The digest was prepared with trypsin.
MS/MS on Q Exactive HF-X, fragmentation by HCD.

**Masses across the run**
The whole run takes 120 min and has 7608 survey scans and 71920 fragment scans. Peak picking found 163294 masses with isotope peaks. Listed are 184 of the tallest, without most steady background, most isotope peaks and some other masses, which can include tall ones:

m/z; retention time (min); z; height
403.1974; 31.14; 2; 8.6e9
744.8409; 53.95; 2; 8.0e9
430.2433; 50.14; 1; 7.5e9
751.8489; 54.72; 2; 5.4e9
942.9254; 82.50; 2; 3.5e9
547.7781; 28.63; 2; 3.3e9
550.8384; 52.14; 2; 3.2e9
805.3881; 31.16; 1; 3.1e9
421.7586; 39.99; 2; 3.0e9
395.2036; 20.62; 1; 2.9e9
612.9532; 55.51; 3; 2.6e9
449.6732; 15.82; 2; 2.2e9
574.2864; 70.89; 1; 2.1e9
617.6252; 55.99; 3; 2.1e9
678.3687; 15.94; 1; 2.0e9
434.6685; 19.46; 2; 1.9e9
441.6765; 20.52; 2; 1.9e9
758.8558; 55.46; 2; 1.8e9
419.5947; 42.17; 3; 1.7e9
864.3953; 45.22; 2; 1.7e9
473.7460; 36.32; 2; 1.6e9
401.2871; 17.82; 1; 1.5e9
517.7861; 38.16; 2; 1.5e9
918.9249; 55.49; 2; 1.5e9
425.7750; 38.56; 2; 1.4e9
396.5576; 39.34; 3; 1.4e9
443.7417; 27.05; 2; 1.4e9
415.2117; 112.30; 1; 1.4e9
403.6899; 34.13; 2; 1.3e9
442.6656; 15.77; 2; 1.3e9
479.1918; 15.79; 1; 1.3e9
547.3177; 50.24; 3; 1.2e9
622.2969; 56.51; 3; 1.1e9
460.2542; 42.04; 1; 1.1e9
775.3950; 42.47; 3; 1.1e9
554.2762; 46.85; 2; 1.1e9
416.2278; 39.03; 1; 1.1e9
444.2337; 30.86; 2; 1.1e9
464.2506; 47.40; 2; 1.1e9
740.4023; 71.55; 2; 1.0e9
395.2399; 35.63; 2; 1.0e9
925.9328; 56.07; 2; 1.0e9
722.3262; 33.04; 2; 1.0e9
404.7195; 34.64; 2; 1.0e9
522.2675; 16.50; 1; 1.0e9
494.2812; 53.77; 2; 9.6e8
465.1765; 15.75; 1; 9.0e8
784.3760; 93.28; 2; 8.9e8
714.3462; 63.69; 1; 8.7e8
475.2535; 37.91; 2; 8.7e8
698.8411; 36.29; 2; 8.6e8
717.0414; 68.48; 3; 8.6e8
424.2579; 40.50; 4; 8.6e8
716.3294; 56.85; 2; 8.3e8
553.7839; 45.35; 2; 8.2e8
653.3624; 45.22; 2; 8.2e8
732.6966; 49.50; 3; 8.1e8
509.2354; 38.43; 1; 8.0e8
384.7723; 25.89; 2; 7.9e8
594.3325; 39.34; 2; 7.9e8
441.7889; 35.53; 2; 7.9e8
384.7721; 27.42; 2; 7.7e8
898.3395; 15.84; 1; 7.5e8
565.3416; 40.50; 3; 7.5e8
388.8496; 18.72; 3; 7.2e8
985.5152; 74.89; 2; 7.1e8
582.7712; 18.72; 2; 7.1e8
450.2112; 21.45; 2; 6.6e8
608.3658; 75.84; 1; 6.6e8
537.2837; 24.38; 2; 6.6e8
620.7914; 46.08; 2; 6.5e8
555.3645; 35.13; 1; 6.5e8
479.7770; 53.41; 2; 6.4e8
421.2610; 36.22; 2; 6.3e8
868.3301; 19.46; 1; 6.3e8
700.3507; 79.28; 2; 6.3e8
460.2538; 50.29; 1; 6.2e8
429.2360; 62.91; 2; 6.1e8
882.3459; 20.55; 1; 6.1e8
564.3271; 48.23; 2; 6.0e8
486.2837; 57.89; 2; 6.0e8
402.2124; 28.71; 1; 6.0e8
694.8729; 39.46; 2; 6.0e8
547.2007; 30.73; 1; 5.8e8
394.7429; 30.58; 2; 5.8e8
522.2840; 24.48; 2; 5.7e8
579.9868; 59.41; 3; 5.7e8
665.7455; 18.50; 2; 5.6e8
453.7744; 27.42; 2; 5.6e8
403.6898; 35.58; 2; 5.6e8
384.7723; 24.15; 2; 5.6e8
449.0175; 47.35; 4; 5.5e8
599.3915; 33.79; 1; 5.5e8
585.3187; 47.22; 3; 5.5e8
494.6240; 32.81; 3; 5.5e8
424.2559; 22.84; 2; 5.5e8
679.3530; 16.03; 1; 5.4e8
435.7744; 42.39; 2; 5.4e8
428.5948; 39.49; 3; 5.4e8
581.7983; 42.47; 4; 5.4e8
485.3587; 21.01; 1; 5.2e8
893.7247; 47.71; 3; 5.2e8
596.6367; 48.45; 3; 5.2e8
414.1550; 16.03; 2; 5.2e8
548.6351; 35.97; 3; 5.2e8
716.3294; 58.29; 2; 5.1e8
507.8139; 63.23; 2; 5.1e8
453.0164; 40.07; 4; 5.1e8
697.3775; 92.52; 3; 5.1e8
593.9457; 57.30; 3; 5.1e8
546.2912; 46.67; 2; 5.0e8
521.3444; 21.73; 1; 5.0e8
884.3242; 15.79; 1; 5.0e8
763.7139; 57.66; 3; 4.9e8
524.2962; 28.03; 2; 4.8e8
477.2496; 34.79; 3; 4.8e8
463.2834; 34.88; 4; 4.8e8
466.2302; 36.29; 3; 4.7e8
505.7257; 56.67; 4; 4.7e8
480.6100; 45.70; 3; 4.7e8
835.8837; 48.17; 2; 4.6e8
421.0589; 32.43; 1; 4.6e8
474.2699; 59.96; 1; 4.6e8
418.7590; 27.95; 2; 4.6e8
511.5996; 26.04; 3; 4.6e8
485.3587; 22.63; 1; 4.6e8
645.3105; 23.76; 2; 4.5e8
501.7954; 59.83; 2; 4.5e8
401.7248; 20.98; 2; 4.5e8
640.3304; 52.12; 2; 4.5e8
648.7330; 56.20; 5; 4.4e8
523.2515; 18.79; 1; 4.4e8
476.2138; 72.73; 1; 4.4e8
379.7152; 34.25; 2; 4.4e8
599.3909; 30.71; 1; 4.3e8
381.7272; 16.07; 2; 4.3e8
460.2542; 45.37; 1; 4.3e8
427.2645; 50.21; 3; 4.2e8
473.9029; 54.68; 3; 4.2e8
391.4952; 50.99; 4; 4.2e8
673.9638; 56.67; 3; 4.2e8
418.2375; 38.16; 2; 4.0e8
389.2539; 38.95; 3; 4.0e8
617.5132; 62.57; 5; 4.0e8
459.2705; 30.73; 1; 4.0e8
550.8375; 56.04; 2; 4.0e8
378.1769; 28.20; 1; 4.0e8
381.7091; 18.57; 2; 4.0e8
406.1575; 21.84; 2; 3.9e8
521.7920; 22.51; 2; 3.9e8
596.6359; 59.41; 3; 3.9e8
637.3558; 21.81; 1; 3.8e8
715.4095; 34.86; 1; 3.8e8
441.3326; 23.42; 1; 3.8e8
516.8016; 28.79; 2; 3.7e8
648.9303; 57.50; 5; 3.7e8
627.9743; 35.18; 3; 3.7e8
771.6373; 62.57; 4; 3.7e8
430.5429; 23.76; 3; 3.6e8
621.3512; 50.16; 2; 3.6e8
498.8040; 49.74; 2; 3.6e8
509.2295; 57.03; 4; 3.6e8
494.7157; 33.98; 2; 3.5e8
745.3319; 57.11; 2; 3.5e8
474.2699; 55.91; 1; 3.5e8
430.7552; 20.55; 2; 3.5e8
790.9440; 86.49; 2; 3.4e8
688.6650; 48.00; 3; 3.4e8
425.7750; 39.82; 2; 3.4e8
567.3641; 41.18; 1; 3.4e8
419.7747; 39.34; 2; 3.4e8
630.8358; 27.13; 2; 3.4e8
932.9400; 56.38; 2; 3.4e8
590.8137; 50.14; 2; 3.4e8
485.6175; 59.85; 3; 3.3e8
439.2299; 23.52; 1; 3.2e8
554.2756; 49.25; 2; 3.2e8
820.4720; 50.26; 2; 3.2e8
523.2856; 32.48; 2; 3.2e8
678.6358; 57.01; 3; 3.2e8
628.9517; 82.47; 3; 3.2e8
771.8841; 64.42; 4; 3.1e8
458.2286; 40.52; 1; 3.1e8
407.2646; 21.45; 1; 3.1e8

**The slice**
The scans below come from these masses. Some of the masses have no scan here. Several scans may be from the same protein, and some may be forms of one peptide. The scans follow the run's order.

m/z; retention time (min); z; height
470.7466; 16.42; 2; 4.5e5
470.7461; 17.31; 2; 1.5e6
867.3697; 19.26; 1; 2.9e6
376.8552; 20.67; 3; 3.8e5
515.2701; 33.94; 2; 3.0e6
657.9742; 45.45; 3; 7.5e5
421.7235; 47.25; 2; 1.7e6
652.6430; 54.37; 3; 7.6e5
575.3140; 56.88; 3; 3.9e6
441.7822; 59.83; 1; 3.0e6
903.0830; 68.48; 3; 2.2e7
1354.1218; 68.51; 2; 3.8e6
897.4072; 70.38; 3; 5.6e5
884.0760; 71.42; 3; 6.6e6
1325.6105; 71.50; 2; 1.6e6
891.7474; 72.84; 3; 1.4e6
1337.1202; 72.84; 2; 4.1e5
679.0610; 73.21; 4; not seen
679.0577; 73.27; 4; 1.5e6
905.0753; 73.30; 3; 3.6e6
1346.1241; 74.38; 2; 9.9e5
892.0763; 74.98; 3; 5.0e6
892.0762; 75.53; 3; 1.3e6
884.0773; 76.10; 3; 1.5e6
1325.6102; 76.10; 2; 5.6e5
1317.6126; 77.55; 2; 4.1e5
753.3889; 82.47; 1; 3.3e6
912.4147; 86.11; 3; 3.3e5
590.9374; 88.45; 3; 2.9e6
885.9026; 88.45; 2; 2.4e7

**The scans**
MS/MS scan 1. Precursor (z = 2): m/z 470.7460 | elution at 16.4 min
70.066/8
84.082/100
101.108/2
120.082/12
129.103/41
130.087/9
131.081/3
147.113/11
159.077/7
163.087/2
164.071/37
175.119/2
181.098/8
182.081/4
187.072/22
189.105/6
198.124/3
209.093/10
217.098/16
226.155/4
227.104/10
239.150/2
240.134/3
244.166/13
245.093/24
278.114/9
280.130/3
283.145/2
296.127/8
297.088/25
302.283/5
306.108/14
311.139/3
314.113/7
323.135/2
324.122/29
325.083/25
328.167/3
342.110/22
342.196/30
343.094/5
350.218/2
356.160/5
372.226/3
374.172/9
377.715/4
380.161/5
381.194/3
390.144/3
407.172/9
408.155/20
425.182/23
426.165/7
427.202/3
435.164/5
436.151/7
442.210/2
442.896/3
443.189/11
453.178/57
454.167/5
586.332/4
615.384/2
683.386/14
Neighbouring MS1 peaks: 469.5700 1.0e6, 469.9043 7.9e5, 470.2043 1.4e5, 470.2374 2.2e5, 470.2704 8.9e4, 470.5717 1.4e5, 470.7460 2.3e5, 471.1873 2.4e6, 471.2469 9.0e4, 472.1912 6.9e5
Fragment ions: none made
Hits: unknown

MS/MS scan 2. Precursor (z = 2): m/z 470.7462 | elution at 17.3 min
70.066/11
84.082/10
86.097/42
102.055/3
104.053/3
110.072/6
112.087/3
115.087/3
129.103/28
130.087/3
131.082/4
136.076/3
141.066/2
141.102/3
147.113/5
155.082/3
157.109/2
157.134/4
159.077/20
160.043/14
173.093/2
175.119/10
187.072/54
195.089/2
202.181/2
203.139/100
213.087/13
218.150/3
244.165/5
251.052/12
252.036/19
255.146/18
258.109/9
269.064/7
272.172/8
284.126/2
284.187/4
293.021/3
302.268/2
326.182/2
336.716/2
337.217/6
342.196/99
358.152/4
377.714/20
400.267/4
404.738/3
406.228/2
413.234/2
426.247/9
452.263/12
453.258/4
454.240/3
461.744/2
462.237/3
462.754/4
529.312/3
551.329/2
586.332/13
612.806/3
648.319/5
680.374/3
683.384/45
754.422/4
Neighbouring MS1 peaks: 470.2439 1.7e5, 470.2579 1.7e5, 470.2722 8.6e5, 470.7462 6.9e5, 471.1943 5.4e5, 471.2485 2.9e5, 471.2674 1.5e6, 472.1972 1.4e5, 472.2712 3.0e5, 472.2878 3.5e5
Fragment ions: none made
Hits: none found

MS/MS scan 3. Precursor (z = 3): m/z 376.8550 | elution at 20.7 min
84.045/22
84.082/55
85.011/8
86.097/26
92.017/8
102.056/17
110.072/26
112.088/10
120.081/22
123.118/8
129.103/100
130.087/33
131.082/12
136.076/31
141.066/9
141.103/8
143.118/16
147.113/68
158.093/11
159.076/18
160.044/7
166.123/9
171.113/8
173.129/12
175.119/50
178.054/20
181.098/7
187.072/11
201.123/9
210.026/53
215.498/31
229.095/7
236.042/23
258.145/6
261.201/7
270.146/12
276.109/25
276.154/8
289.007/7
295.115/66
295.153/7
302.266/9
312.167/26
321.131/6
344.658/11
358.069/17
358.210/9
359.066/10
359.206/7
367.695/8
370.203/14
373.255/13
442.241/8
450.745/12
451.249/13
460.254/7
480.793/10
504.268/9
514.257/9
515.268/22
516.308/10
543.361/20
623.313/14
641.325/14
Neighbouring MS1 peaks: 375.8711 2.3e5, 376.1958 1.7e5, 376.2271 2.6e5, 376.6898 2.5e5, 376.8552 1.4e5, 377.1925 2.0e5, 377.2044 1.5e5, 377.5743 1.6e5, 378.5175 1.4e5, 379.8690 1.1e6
Fragment ions: y1 +K 147.113, y2 +E 276.154, y4 +VE 504.268, y5 +H 641.325, y9^2 514.257, b2 +TG 159.076, y1-H2O 129.103, y1-NH3 130.087, y2-H2O 258.145, y5-H2O 623.313, b2-H2O 141.066, a2 131.082, E-H2O immonium 84.045, K-NH3 immonium 84.082, E immonium 102.056, H immonium 110.072
Hits:
1. TGETVHVEEK (prob. 99%)

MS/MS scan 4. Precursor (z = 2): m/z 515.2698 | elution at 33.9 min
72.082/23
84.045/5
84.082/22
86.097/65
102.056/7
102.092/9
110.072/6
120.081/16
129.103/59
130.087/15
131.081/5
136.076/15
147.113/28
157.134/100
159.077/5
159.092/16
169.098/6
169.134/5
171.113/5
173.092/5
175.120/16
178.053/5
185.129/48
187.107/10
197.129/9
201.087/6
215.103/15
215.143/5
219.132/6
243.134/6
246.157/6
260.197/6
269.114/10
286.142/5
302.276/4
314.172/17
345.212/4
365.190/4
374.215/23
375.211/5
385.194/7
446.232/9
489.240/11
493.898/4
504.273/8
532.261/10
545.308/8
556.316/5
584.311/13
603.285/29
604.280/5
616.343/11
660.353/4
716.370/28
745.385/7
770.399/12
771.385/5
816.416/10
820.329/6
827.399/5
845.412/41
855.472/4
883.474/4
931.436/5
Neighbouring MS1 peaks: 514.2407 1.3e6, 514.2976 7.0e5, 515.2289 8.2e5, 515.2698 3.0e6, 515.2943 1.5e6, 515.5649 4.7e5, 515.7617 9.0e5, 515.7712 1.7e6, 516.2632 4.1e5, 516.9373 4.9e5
Fragment ions: y1 +R 175.120, y2 +A 246.157, y4 +EA 446.232, y7 +AQA 716.370, y8 +E 845.412, b2 +LA 185.129, b3 +E 314.172, b6 +AQA 584.311, y8-H2O 827.399, a2 157.134, E-H2O immonium 84.045, L/I immonium 86.097, E immonium 102.056
Hits:
1. LAEAQAEAAR (prob. 55%)

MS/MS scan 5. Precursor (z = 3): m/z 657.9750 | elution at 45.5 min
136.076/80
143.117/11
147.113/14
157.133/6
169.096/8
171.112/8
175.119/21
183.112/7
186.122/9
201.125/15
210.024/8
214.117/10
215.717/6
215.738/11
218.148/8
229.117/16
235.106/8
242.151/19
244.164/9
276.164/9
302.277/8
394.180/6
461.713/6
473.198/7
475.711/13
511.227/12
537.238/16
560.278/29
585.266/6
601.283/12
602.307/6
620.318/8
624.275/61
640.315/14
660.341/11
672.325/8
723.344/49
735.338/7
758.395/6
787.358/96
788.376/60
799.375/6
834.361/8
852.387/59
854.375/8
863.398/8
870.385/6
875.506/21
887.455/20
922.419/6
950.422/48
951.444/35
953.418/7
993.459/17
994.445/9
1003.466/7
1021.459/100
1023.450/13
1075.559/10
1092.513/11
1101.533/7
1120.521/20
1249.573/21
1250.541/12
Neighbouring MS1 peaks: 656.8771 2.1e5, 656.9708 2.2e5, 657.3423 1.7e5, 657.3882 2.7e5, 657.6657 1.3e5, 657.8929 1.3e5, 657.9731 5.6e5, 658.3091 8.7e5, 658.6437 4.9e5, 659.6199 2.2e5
Fragment ions: y1 +R 175.119, y2 +T 276.164, y4 +NM[+15.9949] 537.238, y5 +S 624.275, y6 +V 723.344, y7 +E 852.387, y8 +V 951.444, b5 601.283, b6 +A 672.325, b7 +D 787.358, b7^2 394.180, b8 +Y 950.422, b8^2 475.711, b9 +A 1021.459, b9^2 511.227, b10 +V 1120.521, b11 +E 1249.573, y5-CH4SO 560.278, y7-H2O 834.361, y8-CH4SO 887.455, b9-H2O 1003.466, a8 922.419, a9 993.459, AV-CO internal 143.117, AV internal 171.112, VE internal 229.117, YA internal 235.106, Y immonium 136.076
Hits:
1. SRIEDADYAVEVSNM[+15.9949]TR (prob. 99%)

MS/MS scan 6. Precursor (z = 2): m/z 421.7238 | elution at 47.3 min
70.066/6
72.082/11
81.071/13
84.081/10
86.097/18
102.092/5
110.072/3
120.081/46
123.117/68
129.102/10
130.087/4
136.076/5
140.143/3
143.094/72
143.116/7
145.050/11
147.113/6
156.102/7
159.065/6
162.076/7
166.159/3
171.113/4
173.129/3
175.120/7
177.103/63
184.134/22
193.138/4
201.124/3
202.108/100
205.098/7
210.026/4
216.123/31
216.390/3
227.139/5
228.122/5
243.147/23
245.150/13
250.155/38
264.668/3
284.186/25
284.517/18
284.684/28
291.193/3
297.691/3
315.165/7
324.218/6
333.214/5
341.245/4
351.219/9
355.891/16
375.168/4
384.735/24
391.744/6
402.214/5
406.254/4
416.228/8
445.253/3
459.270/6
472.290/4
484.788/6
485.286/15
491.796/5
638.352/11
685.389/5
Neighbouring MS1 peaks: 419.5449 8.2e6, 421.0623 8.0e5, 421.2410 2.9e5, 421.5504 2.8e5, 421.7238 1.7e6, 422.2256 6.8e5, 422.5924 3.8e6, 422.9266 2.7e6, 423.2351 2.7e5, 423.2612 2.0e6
Fragment ions: none made
Hits: no reliable match

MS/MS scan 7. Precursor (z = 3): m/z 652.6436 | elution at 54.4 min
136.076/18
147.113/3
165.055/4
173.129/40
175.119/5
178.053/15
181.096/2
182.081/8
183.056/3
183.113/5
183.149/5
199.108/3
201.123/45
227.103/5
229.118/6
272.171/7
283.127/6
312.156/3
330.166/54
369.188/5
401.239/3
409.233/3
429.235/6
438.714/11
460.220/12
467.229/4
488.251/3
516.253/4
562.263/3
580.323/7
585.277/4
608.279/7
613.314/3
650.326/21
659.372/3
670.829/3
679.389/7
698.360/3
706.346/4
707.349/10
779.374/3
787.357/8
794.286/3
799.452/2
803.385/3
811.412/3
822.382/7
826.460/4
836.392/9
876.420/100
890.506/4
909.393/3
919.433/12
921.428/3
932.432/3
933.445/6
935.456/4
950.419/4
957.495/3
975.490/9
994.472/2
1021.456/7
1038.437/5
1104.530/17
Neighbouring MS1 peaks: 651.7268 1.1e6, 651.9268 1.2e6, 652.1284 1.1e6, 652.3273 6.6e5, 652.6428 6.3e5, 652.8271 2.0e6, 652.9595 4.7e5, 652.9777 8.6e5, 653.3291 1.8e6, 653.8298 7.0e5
Compared with scan 5, the neutral mass is about 15.99 Da lighter. The peaks in common include scan 5's b7, b8, b9 and y1. Shifted by that mass: that scan's y5 to 608.279, y6 to 707.349, y7 to 836.392, y8 to 935.456.
Fragment ions: y1 +R 175.119, y5 608.279, y6 +V 707.349, y7 +E 836.392, y8 +V 935.456, y10^2 +YA 585.277, b7 787.357, b8 +Y 950.419, b9 +A 1021.456, Y immonium 136.076
Hits:
1. SRIEDADYAVEVSNMTR (prob. 90%)
Further peaks fit a co-eluting peptide: TVEVPEPSFGSR/2 at m/z 652.83, with b2 201.123, b3 330.166, b4 429.235, y6 650.326, y8 876.420, y9 975.490, y10 1104.530

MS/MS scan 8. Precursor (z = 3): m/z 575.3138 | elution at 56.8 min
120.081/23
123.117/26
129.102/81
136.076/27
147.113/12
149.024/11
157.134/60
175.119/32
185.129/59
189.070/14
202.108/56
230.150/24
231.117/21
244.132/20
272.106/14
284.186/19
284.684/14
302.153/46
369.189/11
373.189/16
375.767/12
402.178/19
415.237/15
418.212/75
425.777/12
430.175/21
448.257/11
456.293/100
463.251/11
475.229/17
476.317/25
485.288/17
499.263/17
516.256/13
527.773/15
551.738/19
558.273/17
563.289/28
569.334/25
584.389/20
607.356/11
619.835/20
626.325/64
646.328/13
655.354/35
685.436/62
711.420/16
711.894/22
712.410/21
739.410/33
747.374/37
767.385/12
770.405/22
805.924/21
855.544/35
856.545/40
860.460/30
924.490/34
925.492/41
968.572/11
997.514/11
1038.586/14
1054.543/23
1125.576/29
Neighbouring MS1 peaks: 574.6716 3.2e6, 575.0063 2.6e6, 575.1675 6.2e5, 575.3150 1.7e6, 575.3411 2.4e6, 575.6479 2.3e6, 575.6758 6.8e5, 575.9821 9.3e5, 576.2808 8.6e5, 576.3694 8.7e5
Fragment ions: none made
Hits: none found

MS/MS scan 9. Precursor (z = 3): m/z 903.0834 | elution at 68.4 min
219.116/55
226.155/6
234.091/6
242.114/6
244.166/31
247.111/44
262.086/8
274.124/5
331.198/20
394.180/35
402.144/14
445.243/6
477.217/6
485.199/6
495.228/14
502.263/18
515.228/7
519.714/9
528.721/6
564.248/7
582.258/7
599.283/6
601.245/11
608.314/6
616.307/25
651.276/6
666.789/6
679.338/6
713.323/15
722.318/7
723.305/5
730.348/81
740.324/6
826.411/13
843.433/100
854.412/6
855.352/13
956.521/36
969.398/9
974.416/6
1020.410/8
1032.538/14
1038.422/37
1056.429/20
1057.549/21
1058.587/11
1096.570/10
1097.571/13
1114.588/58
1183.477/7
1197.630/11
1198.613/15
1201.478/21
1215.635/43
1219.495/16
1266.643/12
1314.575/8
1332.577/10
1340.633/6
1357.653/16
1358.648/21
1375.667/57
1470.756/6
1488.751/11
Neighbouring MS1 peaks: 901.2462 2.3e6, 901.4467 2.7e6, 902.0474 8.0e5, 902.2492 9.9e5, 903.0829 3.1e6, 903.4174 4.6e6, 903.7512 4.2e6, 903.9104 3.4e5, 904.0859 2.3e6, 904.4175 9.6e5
Fragment ions: y2 +PK 244.166, y3 +S 331.198, y4 +N 445.243, y5 +G 502.263, y6 +N 616.307, y7 +N 730.348, y8 +L 843.433, y9 +L 956.521, y11 +GT 1114.588, y12 +T 1215.635, y13 +C[+57.0215] 1375.667, y14 +I 1488.751, y15^2 +Y 826.411, b2 +M[+15.9949]V 247.111, b3 +F 394.180, b4 +T 495.228, b5 +S 582.258, b7 +SA 740.324, b8 +D 855.352, b10 +GG 969.398, b11 +S 1056.429, b12 +Y 1219.495, b13 +I 1332.577, y2-H2O 226.155, y6-NH3 599.283, y7-NH3 713.323, y11-H2O 1096.570, y12-H2O 1197.630, y12-NH3 1198.613, y13-H2O 1357.653, y13-NH3 1358.648, b4-H2O 477.217, b5-H2O 564.248, b6-H2O 651.276, b7-H2O 722.318, b11-H2O 1038.422, b12-H2O 1201.478, b13-H2O 1314.575, a2 219.116, C[+57.0215]T-CO internal 234.091, C[+57.0215]T internal 262.086, IC[+57.0215] internal 274.124, y11-H2O iso1 1097.571
Hits:
1. M[+15.9949]VFTSSADGGSYIC[+57.0215]TGTLLNNGNSPK (prob. 99%)

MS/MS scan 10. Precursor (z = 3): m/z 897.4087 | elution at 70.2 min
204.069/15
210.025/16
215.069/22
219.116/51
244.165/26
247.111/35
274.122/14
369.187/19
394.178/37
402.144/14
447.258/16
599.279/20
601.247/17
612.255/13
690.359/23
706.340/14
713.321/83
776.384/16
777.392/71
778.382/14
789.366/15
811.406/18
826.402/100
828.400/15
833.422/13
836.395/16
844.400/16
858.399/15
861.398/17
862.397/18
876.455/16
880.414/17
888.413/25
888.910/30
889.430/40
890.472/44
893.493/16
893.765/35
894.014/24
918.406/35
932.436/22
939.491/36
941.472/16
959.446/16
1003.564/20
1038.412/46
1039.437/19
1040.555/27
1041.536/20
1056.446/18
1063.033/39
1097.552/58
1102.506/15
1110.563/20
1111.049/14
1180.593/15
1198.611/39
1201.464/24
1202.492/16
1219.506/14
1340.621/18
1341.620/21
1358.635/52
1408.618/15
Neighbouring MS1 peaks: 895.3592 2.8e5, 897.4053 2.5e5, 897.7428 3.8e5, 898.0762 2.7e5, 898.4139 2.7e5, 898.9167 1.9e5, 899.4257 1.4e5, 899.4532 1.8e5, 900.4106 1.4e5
Fragment ions: y2 +PK 244.165, y6 599.279, y7 +N 713.321, y8 +L 826.402, y9 +L 939.491, y10 +T 1040.555, y11 +G 1097.552, y12 +T 1198.611, y13 +C[+57.0215] 1358.635, y16^2 +SYI 861.398, b2 +M[+15.9949]V 247.111, b3 +F 394.178, b11 1056.446, b12 +Y 1219.506, y12-H2O 1180.593, y13-H2O 1340.621, y13-NH3 1341.620, b11-H2O 1038.412, b12-H2O 1201.464, a2 219.116, IC[+57.0215] internal 274.122
Hits:
1. M[+15.9949]VFTSSADGGSYIC[+57.0215]TGTLLNN[-17.0265]GNSPK (prob. 35%)
2. M[+15.9949]VFTSSADGGSYIC[+57.0215]TGTLLNNGN[-17.0265]SPK (prob. 35%)
The peaks do not settle the modification site.

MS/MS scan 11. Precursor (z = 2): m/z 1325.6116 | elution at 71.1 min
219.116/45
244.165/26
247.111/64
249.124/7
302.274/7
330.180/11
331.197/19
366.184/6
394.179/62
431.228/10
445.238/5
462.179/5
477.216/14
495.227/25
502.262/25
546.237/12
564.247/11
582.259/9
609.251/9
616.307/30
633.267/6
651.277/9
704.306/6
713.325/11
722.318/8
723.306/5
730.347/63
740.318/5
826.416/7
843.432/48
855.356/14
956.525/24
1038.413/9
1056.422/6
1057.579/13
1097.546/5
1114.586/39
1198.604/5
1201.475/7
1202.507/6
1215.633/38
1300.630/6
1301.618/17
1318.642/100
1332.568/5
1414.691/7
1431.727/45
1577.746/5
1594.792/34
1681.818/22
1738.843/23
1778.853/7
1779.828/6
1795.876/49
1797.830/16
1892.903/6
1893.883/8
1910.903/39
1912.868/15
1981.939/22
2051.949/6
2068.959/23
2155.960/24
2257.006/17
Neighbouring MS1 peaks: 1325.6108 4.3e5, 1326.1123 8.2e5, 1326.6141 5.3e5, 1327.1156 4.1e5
Relative to scan 9, the neutral mass is about 57.02 Da lighter. The peaks in common include that scan's y3, y4, y5, y6, y7, y8, y11 and y12. Moved by the same mass: that scan's y13 to 1318.642, y14 to 1431.727.
Fragment ions: y2 +PK 244.165, y3 +S 331.197, y4 +N 445.238, y5 +G 502.262, y6 +N 616.307, y7 +N 730.347, y8 +L 843.432, y11 +GTL 1114.586, y12 +T 1215.633, y13 +C 1318.642, y14 +I 1431.727, y15 +Y 1594.792, y16 +S 1681.818, y17 +G 1738.843, y18 +G 1795.876, y19 +D 1910.903, y20 +A 1981.939, y21 +S 2068.959, b2 +M[+15.9949]V 247.111, b3 +F 394.179, b4 +T 495.227, b5 +S 582.259, b8 +SAD 855.356, b11 +GGS 1056.422, b13 +YI 1332.568, y7-NH3 713.325, y12-NH3 1198.604, y13-H2O 1300.630, y13-NH3 1301.618, y14-NH3 1414.691, y18-NH3 1778.853, y21-NH3 2051.949, b3-CH4SO 330.180, b4-CH4SO 431.228, b4-H2O 477.216, b5-H2O 564.247, b6-H2O 651.277, b7-H2O 722.318, b11-H2O 1038.413, b12-H2O 1201.475, a2 219.116, a3 366.184, FT internal 249.124
Hits:
1. M[+15.9949]VFTSSADGGSYICTGTLLNNGNSPK (prob. 99%)

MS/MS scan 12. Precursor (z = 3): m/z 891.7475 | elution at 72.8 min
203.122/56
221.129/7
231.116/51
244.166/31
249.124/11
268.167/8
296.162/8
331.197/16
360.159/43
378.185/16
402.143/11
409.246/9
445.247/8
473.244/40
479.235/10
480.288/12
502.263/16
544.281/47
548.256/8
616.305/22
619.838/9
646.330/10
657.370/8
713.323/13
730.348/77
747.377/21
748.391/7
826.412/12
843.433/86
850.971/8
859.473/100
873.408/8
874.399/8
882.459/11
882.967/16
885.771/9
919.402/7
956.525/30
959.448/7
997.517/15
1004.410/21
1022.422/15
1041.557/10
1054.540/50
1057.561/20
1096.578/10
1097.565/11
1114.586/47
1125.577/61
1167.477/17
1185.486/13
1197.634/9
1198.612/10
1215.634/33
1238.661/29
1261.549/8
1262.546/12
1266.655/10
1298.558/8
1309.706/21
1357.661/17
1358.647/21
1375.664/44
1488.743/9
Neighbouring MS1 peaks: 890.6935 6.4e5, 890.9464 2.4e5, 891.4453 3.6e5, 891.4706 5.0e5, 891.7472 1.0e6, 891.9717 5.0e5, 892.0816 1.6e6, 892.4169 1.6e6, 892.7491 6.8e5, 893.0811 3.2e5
Fragment ions: y2 +PK 244.166, y3 +S 331.197, y5 +GN 502.263, y6 +N 616.305, y7 +N 730.348, y8 +L 843.433, y9 +L 956.525, y10 +T 1057.561, y11 +G 1114.586, y12 +T 1215.634, y13 +C[+57.0215] 1375.664, y14 +I 1488.743, y15^2 +Y 826.412, b2 +MV 231.116, b3 +F 378.185, b4 +T 479.235, b11 1022.422, b12 +Y 1185.486, y7-NH3 713.323, y11-H2O 1096.578, y11-NH3 1097.565, y12-H2O 1197.634, y12-NH3 1198.612, y13-H2O 1357.661, y13-NH3 1358.647, b5-H2O 548.256, b11-H2O 1004.410, b12-H2O 1167.477, a2 203.122, FT-CO internal 221.129, FT internal 249.124
Hits:
1. MVFTSSAD[-18.0106]GGSYIC[+57.0215]TGTLLNNGNSPK (prob. 40%)
2. MVFTSS[-18.0106]ADGGSYIC[+57.0215]TGTLLNNGNSPK (prob. 15%)
3. MVFTSSADGGS[-18.0106]YIC[+57.0215]TGTLLNNGNSPK (prob. 15%)
4. MVFTS[-18.0106]SADGGSYIC[+57.0215]TGTLLNNGNSPK (prob. 10%)
The peaks do not settle the modification site.

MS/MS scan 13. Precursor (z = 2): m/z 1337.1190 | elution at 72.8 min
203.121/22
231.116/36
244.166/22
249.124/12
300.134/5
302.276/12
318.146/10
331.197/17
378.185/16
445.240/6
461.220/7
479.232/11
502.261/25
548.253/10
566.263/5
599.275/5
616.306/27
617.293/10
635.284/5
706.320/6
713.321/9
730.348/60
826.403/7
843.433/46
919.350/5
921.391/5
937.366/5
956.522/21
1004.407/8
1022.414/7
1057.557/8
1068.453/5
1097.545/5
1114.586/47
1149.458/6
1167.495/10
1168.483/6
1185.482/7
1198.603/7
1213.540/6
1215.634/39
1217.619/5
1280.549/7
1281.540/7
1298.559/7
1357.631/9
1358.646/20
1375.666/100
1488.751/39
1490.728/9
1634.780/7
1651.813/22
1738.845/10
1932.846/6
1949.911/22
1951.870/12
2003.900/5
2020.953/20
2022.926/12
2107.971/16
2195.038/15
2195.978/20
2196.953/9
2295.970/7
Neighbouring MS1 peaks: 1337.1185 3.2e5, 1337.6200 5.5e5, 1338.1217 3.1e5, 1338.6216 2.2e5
Relative to scan 11, this peptide measures about 23.01 Da heavier. Shared peaks include scan 11's y3, y4, y5, y6, y7, y8, y11 and y12.
Fragment ions: y2 +PK 244.166, y3 +S 331.197, y4 +N 445.240, y5 +G 502.261, y6 +N 616.306, y7 +N 730.348, y8 +L 843.433, y9 +L 956.522, y10 +T 1057.557, y11 +G 1114.586, y12 +T 1215.634, y13 +C[+57.0215] 1375.666, y14 +I 1488.751, y15 +Y 1651.813, y15^2 826.403, y16 +S 1738.845, y19 +D[-18.0106]GG 1949.911, y20 +A 2020.953, y21 +S 2107.971, b2 +MV 231.116, b3 +F 378.185, b4 +T 479.232, b5 +S 566.263, b12 1185.482, y6-NH3 599.275, y7-NH3 713.321, y12-NH3 1198.603, y13-NH3 1358.646, y15-NH3 1634.780, y20-NH3 2003.900, y24-NH3^2 1213.540, b4-H2O 461.220, b5-H2O 548.253, b6-H2O 635.284, b7-H2O 706.320, b11-H2O 1004.407, a2 203.121, FT internal 249.124
Hits:
1. MVFTSSAD[-18.0106]GGSYIC[+57.0215]TGTLLNNGNSPK (prob. 80%)

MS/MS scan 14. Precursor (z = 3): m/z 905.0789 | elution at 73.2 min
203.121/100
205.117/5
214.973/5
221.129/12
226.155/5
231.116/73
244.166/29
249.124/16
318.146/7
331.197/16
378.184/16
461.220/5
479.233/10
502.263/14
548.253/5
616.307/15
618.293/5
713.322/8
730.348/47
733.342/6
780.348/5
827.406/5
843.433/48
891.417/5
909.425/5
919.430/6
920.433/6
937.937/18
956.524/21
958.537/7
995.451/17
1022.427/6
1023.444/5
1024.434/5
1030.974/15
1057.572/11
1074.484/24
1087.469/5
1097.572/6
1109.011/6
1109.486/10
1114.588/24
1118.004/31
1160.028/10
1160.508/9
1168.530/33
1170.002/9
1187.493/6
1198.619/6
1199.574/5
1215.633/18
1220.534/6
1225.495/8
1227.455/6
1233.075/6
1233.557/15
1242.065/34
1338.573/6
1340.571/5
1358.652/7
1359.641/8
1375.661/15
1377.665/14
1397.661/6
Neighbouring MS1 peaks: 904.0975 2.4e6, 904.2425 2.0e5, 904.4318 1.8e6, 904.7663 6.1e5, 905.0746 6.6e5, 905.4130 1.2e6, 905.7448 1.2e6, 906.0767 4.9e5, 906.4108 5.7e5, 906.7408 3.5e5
Fragment ions: none made
Hits: unassigned

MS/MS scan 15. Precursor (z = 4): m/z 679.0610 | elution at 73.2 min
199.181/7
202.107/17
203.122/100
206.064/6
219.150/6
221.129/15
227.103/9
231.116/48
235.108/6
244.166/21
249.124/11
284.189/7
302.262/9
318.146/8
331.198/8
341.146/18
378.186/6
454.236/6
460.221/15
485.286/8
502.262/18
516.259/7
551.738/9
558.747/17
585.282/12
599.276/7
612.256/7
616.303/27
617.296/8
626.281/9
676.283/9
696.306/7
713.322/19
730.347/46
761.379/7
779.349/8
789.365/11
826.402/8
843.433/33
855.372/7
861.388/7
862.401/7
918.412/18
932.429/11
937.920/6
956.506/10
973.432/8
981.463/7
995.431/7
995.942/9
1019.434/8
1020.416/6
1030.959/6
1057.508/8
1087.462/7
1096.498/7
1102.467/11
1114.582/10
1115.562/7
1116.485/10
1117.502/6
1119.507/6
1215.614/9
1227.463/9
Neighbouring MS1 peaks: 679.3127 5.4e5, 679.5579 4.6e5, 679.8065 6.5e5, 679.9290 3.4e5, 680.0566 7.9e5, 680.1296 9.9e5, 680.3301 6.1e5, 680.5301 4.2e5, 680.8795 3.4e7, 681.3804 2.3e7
Against scan 9, the neutral mass is about 5.99 Da heavier. Recurring here: scan 9's y5, y6, y7, y8, y9, y11, y12 and y15^2.
Fragment ions: y2 +PK 244.166, y3 +S 331.198, y5 +GN 502.262, y6 +N 616.303, y7 +N 730.347, y8 +L 843.433, y9 +L 956.506, y11 +GT 1114.582, y12 +T 1215.614, y15^2 +YIC[+57.0215] 826.402, y19^2 995.431, y20^2 +A 1030.959, b2 +MV 231.116, b3 +F 378.186, y6-NH3 599.276, y7-NH3 713.322, a2 203.122, FT-CO internal 221.129, FT internal 249.124
Hits:
1. MVFTSSADGGSYIC[+57.0215]TGTLLNNGNSPK and a sodium ion in place of a proton (+21.982 Da), position not fixed by the fragments (prob. 90%)

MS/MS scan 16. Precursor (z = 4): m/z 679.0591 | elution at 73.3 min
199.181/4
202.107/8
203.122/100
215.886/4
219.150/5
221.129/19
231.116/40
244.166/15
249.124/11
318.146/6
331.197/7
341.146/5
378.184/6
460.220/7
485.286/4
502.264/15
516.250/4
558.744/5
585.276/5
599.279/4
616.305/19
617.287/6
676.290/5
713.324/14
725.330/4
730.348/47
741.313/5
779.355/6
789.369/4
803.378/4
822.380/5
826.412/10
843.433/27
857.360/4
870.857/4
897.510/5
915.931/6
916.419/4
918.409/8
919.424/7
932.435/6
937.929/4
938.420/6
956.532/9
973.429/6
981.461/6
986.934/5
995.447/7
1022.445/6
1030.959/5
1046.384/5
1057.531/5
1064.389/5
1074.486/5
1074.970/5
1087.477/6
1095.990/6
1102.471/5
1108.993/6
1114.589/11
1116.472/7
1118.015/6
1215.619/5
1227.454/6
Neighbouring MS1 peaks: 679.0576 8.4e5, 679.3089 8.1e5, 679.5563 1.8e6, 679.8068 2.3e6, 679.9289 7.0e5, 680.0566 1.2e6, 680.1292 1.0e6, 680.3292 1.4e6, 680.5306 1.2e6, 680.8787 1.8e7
Same precursor as scan 15 and at about the same time. Shared peaks include scan 15's y6, y7, y8, y11, y12, y15^2, y19^2 and y20^2.
Fragment ions: y2 +PK 244.166, y3 +S 331.197, y5 +GN 502.264, y6 +N 616.305, y7 +N 730.348, y8 +L 843.433, y9 +L 956.532, y11 +GT 1114.589, y12 +T 1215.619, y15^2 +YIC[+57.0215] 826.412, y19^2 995.447, y20^2 +A 1030.959, y21^2 +S 1074.486, y22^2 +S 1118.015, b2 +MV 231.116, b3 +F 378.184, y6-NH3 599.279, y7-NH3 713.324, y19-NH3^2 986.934, y20-NH3^2 1022.445, y22-H2O^2 1108.993, a2 203.122, FT-CO internal 221.129, FT internal 249.124
Hits:
1. MVFTSSADGGSYIC[+57.0215]TGTLLNNGNSPK + a sodium ion in place of a proton (+21.982 Da) (site open) (prob. 90%)

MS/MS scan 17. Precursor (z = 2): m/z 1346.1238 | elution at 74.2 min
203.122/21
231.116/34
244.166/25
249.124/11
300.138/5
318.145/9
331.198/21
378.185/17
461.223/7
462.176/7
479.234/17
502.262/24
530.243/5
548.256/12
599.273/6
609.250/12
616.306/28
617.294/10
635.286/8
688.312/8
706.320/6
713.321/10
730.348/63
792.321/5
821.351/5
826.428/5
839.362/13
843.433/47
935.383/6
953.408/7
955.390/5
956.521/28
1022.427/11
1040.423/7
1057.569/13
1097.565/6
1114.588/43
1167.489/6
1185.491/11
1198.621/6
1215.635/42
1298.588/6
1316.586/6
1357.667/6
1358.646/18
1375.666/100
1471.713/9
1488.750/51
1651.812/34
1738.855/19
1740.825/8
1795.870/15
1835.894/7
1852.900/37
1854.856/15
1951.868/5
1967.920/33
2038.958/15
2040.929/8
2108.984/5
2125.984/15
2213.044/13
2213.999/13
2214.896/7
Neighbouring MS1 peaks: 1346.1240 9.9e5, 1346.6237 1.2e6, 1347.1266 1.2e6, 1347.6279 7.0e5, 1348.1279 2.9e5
Against scan 9, the neutral mass is about 16.00 Da lighter. The peaks in common include scan 9's y6, y7, y8, y9, y11, y12, y13 and y14. Moved by the same mass: scan 9's b2 to 231.116, b3 to 378.185, b4 to 479.234, b8 to 839.362, b10 to 953.408.
Fragment ions: y2 +PK 244.166, y3 +S 331.198, y5 +GN 502.262, y6 +N 616.306, y7 +N 730.348, y8 +L 843.433, y9 +L 956.521, y10 +T 1057.569, y11 +G 1114.588, y12 +T 1215.635, y13 +C[+57.0215] 1375.666, y14 +I 1488.750, y15 +Y 1651.812, y16 +S 1738.855, y17 +G 1795.870, y18 +G 1852.900, y19 +D 1967.920, y20 +A 2038.958, y21 +S 2125.984, b2 +MV 231.116, b3 +F 378.185, b4 +T 479.234, b8 839.362, b10 +GG 953.408, b13 +SYI 1316.586, y7-NH3 713.321, y11-NH3 1097.565, y13-H2O 1357.667, y13-NH3 1358.646, y14-NH3 1471.713, b4-H2O 461.223, b5-H2O 548.256, b6-H2O 635.286, b7-H2O 706.320, b8-H2O 821.351, b11-H2O 1022.427, b12-H2O 1185.491, a2 203.122, FT internal 249.124
Hits:
1. MVFTSSADGGSYIC[+57.0215]TGTLLNNGNSPK (prob. 99%)

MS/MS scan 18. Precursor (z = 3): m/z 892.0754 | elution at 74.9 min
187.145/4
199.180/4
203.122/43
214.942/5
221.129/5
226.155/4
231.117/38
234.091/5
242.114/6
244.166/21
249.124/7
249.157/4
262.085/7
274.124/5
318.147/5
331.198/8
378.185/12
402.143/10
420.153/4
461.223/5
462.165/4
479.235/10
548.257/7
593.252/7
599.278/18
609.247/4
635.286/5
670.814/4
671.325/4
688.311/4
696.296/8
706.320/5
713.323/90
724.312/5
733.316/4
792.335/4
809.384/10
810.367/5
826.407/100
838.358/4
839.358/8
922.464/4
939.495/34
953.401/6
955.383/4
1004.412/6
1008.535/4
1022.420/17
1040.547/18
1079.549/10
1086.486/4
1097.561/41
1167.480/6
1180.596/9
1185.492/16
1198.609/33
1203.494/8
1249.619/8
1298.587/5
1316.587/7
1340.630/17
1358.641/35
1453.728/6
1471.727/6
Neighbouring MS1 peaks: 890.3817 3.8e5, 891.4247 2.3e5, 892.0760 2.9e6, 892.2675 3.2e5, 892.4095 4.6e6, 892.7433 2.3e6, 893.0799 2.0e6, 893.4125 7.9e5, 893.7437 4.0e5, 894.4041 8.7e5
Fragment ions: y2 +PK 244.166, y3 +S 331.198, y6 +N[-17.0265]GN 599.278, y7 +N 713.323, y8 +L 826.407, y9 +L 939.495, y10 +T 1040.547, y11 +G 1097.561, y12 +T 1198.609, y13 +C[+57.0215] 1358.641, y14 +I 1471.727, b2 +MV 231.117, b3 +F 378.185, b4 +T 479.235, b8 839.358, b10 +GG 953.401, b12 +SY 1203.494, b13 +I 1316.587, y2-H2O 226.155, y7-NH3 696.296, y8-NH3 809.384, y9-NH3 922.464, y11-H2O 1079.549, y12-H2O 1180.596, y13-H2O 1340.630, y13-H2O^2 670.814, b4-H2O 461.223, b5-H2O 548.257, b6-H2O 635.286, b7-H2O 706.320, b11-H2O 1022.420, b12-H2O 1185.492, a2 203.122, FT-CO internal 221.129, C[+57.0215]T-CO internal 234.091, FT internal 249.124, C[+57.0215]T internal 262.085, IC[+57.0215] internal 274.124, C[+57.0215]TGT internal 420.153
Hits:
1. MVFTSSADGGSYIC[+57.0215]TGTLLNN[-17.0265]GNSPK (prob. 35%)
2. MVFTSSADGGSYIC[+57.0215]TGTLLNNGN[-17.0265]SPK (prob. 35%)
The peaks do not settle the modification site.

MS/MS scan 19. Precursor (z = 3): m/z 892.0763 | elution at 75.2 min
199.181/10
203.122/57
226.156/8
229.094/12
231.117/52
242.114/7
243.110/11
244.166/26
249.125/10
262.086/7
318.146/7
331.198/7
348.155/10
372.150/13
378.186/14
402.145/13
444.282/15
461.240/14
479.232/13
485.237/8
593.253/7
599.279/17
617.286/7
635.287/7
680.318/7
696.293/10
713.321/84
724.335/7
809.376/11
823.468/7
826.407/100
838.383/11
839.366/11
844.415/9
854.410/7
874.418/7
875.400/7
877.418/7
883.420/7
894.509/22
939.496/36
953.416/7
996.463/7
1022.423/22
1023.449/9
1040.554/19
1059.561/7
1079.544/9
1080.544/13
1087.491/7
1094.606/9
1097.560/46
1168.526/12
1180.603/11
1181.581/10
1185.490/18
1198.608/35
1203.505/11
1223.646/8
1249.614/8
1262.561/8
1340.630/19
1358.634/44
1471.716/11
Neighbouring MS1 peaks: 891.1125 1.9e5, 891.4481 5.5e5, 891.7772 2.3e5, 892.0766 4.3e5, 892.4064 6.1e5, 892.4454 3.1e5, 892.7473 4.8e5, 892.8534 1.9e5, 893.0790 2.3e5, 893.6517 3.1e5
Against scan 17, this peptide measures about 17.03 Da lighter. The peaks in common include scan 17's b2, b3, b4, b8, y2 and y3. Moved by the same mass: that scan's y5 to 485.237, y6 to 599.279, y7 to 713.321, y8 to 826.407, y9 to 939.496.
Fragment ions: y2 +PK 244.166, y3 +S 331.198, y5 +GN[-17.0265] 485.237, y6 +N 599.279, y7 +N 713.321, y8 +L 826.407, y9 +L 939.496, y11 +GT 1097.560, y12 +T 1198.608, y13 +C[+57.0215] 1358.634, y14 +I 1471.716, b2 +MV 231.117, b3 +F 378.186, b4 +T 479.232, b7 +SSA 724.335, b8 +D 839.366, b12 1203.505, y2-H2O 226.156, y7-NH3 696.293, y7-H2O^2 348.155, y8-NH3 809.376, y9-H2O^2 461.240, y11-H2O 1079.544, y11-NH3 1080.544, y12-H2O 1180.603, y12-NH3 1181.581, y13-H2O 1340.630, b6-H2O 635.287, b11-H2O 1022.423, b12-H2O 1185.490, a2 203.122, NN internal 229.094, FT internal 249.125, C[+57.0215]T internal 262.086
Hits:
1. MVFTSSADGGSYIC[+57.0215]TGTLLNNGN[-17.0265]SPK (prob. 65%)
2. MVFTSSADGGSYIC[+57.0215]TGTLLNN[-17.0265]GNSPK (prob. 10%)
The peaks do not settle the modification site.

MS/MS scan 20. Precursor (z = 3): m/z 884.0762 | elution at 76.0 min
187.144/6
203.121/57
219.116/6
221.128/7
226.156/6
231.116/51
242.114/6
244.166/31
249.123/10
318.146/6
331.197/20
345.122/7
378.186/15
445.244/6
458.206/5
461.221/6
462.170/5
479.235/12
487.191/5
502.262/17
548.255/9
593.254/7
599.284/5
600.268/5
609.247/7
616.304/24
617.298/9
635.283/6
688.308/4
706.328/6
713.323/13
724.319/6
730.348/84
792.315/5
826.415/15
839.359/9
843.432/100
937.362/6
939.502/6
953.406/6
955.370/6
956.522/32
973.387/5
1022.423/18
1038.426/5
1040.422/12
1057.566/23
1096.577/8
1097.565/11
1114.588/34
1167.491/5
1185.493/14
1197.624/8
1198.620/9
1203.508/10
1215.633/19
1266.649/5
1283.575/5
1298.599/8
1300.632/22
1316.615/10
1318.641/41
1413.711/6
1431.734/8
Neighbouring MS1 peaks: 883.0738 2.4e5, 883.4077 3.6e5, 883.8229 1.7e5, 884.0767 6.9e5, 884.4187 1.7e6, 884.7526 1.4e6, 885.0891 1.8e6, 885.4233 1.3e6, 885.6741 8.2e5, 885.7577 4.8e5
The same neutral mass as scan 11, at another charge, but 5 min later. The peaks in common include that scan's y5, y6, y7, y8, y11, y12, y13 and y14.
Fragment ions: y2 +PK 244.166, y3 +S 331.197, y4 +N 445.244, y5 +G 502.262, y6 +N 616.304, y7 +N 730.348, y8 +L 843.432, y9 +L 956.522, y10 +T 1057.566, y11 +G 1114.588, y12 +T 1215.633, y13 +C 1318.641, y14 +I 1431.734, y2-H2O 226.156, y6-NH3 599.284, y7-NH3 713.323, y11-H2O 1096.577, y11-NH3 1097.565, y12-H2O 1197.624, y13-H2O 1300.632, y14-H2O 1413.711, b11-H2O 1038.426, a2 219.116, FT-CO internal 221.128, FT internal 249.123, ICT internal 318.146, y12-H2O iso1 1198.620
Hits:
1. M[+15.9949]VFTSSADGGSYICTGTLLNNGNSPK (prob. 99%)

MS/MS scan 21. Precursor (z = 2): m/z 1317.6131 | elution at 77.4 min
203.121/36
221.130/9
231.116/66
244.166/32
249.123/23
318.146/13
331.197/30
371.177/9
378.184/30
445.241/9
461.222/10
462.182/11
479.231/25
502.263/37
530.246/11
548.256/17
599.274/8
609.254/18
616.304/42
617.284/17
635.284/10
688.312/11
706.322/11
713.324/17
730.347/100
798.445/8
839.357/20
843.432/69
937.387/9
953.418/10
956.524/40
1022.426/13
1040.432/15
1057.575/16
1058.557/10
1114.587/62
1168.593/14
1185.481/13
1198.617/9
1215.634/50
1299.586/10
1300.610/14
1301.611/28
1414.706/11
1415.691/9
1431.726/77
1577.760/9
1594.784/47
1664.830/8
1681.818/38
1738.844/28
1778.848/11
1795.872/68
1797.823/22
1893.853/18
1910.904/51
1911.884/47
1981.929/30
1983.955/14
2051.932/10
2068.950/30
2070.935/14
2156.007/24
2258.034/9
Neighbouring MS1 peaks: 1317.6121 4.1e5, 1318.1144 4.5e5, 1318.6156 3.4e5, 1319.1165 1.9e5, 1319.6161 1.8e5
Against scan 17, the neutral mass is about 57.02 Da lighter. The peaks in common include that scan's y5, y6, y7, y8, y9, y10, y11 and y12. Moved by the same mass: that scan's y14 to 1431.726, y15 to 1594.784, y16 to 1681.818, y17 to 1738.844, y18 to 1795.872.
Fragment ions: y2 +PK 244.166, y3 +S 331.197, y4 +N 445.241, y5 +G 502.263, y6 +N 616.304, y7 +N 730.347, y8 +L 843.432, y9 +L 956.524, y10 +T 1057.575, y11 +G 1114.587, y12 +T 1215.634, y14 +IC 1431.726, y15 +Y 1594.784, y16 +S 1681.818, y17 +G 1738.844, y18 +G 1795.872, y19 +D 1910.904, y20 +A 1981.929, y21 +S 2068.950, y22 +S 2156.007, b2 +MV 231.116, b3 +F 378.184, b4 +T 479.231, b8 839.357, b11 +GGS 1040.432, y6-NH3 599.274, y7-NH3 713.324, y12-NH3 1198.617, y13-NH3 1301.611, y14-NH3 1414.706, y15-NH3 1577.760, y18-NH3 1778.848, y19-NH3 1893.853, y21-NH3 2051.932, b4-H2O 461.222, b5-H2O 548.256, b6-H2O 635.284, b7-H2O 706.322, b11-H2O 1022.426, b12-H2O 1185.481, a2 203.121, FT-CO internal 221.130, FT internal 249.123, ICT internal 318.146
Hits:
1. MVFTSSADGGSYICTGTLLNNGNSPK (prob. 99%)

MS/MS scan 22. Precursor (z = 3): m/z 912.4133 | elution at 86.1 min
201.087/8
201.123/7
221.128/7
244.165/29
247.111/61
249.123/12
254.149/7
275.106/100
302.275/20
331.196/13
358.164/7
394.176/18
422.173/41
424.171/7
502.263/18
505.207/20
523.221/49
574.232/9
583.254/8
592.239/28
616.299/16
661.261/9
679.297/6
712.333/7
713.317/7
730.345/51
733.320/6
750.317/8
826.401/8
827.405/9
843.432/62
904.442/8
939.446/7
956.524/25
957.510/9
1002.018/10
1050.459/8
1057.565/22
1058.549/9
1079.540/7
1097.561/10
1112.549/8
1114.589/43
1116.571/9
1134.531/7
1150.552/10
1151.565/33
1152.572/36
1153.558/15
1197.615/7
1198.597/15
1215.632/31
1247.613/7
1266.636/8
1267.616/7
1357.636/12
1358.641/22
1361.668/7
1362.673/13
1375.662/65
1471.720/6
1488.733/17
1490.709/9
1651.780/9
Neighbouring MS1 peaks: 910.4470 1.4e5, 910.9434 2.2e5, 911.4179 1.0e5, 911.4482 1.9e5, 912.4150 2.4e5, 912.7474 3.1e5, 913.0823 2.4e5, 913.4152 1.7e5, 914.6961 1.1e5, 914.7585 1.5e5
Compared with scan 9, this peptide measures about 27.99 Da heavier. Shared peaks include that scan's y7, y8, y9, y11, y12, y13, y14 and y15^2. Shifted by that mass: scan 9's b2 to 275.106, b3 to 422.173, b4 to 523.221.
Fragment ions: y2 +PK 244.165, y3 +S 331.196, y5 +GN 502.263, y6 +N 616.299, y7 +N 730.345, y8 +L 843.432, y9 +L 956.524, y10 +T 1057.565, y11 +G 1114.589, y12 +T 1215.632, y13 +C[+57.0215] 1375.662, y14 +I 1488.733, y15 +Y 1651.780, y15^2 826.401, b2 +[+27.9949]-M[+15.9949]V 275.106, b3 +F 422.173, b4 +T 523.221, y7-H2O 712.333, y7-NH3 713.317, y11-NH3 1097.561, y12-H2O 1197.615, y12-NH3 1198.597, y13-H2O 1357.636, y13-NH3 1358.641, y14-NH3 1471.720, b4-H2O 505.207, b5-H2O 592.239, b7-H2O 750.317, a2 247.111, a3 394.176, FT-CO internal 221.128, FT internal 249.123
Hits:
1. [+27.9949]-M[+15.9949]VFTSSADGGSYIC[+57.0215]TGTLLNNGNSPK (prob. 90%)

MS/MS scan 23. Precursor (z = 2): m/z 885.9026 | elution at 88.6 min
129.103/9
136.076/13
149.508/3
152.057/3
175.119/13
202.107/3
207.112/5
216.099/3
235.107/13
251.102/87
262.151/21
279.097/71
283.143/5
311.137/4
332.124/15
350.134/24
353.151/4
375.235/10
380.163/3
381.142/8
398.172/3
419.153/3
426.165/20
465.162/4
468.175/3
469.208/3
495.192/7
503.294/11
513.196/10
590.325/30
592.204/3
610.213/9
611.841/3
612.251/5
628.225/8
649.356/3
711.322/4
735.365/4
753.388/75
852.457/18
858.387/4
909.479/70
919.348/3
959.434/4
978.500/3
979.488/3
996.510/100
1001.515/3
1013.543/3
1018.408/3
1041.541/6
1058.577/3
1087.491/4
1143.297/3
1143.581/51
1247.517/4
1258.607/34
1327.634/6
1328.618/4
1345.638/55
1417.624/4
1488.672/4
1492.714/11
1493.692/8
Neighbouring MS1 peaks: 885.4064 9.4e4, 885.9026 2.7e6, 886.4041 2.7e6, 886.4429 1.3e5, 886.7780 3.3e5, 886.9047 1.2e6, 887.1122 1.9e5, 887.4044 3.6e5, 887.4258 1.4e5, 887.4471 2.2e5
Fragment ions: y1 +R 175.119, y2 +S 262.151, y3 +I 375.235, y4 +Q 503.294, y5 +S 590.325, y6 +Y 753.388, y7 +V 852.457, y8 +G 909.479, y9 +S 996.510, y10 +F 1143.581, y11 +D 1258.607, y12 +S 1345.638, y13 +F 1492.714, b2 +DY 279.097, b3 +F 426.165, b4 +S 513.196, b5 +D 628.225, b8 +FSG 919.348, b9 +V 1018.408, y9-H2O 978.500, y9-NH3 979.488, y12-H2O 1327.634, y12-NH3 1328.618, b4-H2O 495.192, b5-H2O 610.213, a2 251.102, a3 398.172, FS-CO internal 207.112, SQ internal 216.099, FS internal 235.107, YF-CO internal 283.143, YF internal 311.137, FSD-H2O internal 332.124, FSD internal 350.134, Y immonium 136.076
Hits:
1. DYFSDFSGVYSQISR (prob. 99%)

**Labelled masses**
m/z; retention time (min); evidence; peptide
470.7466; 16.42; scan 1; unknown
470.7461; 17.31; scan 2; unknown
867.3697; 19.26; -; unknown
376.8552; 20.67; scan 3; TGETVHVEEK
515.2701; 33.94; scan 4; LAEAQAEAAR (uncertain)
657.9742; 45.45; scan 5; SRIEDADYAVEVSNM[+15.9949]TR
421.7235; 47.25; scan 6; unknown
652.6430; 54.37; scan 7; SRIEDADYAVEVSNMTR
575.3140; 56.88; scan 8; unknown
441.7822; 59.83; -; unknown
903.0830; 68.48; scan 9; M[+15.9949]VFTSSADGGSYIC[+57.0215]TGTLLNNGNSPK
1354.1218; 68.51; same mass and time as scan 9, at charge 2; M[+15.9949]VFTSSADGGSYIC[+57.0215]TGTLLNNGNSPK
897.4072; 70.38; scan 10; M[+15.9949]VFTSSADGGSYIC[+57.0215]TGTLLNN[-17.0265]GNSPK (only a guess)
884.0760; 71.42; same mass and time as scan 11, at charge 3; M[+15.9949]VFTSSADGGSYICTGTLLNNGNSPK
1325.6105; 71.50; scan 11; M[+15.9949]VFTSSADGGSYICTGTLLNNGNSPK
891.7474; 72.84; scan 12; MVFTSSAD[-18.0106]GGSYIC[+57.0215]TGTLLNNGNSPK (site uncertain)
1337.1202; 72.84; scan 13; MVFTSSAD[-18.0106]GGSYIC[+57.0215]TGTLLNNGNSPK (uncertain)
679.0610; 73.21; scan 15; MVFTSSADGGSYIC[+57.0215]TGTLLNNGNSPK plus a sodium ion in place of a proton (+21.982 Da), site not determined
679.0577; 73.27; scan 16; MVFTSSADGGSYIC[+57.0215]TGTLLNNGNSPK with a sodium ion in place of a proton (+21.982 Da) (unlocalised)
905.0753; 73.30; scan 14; unknown
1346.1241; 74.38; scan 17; MVFTSSADGGSYIC[+57.0215]TGTLLNNGNSPK
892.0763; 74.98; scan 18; MVFTSSADGGSYIC[+57.0215]TGTLLNN[-17.0265]GNSPK (only a guess)
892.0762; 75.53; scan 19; MVFTSSADGGSYIC[+57.0215]TGTLLNNGN[-17.0265]SPK (uncertain)
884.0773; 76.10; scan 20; M[+15.9949]VFTSSADGGSYICTGTLLNNGNSPK
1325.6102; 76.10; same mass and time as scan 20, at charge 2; M[+15.9949]VFTSSADGGSYICTGTLLNNGNSPK
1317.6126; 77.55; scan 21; MVFTSSADGGSYICTGTLLNNGNSPK
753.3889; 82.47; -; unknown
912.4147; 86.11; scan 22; [+27.9949]-M[+15.9949]VFTSSADGGSYIC[+57.0215]TGTLLNNGNSPK
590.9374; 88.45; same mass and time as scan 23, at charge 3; DYFSDFSGVYSQISR
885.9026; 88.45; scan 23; DYFSDFSGVYSQISR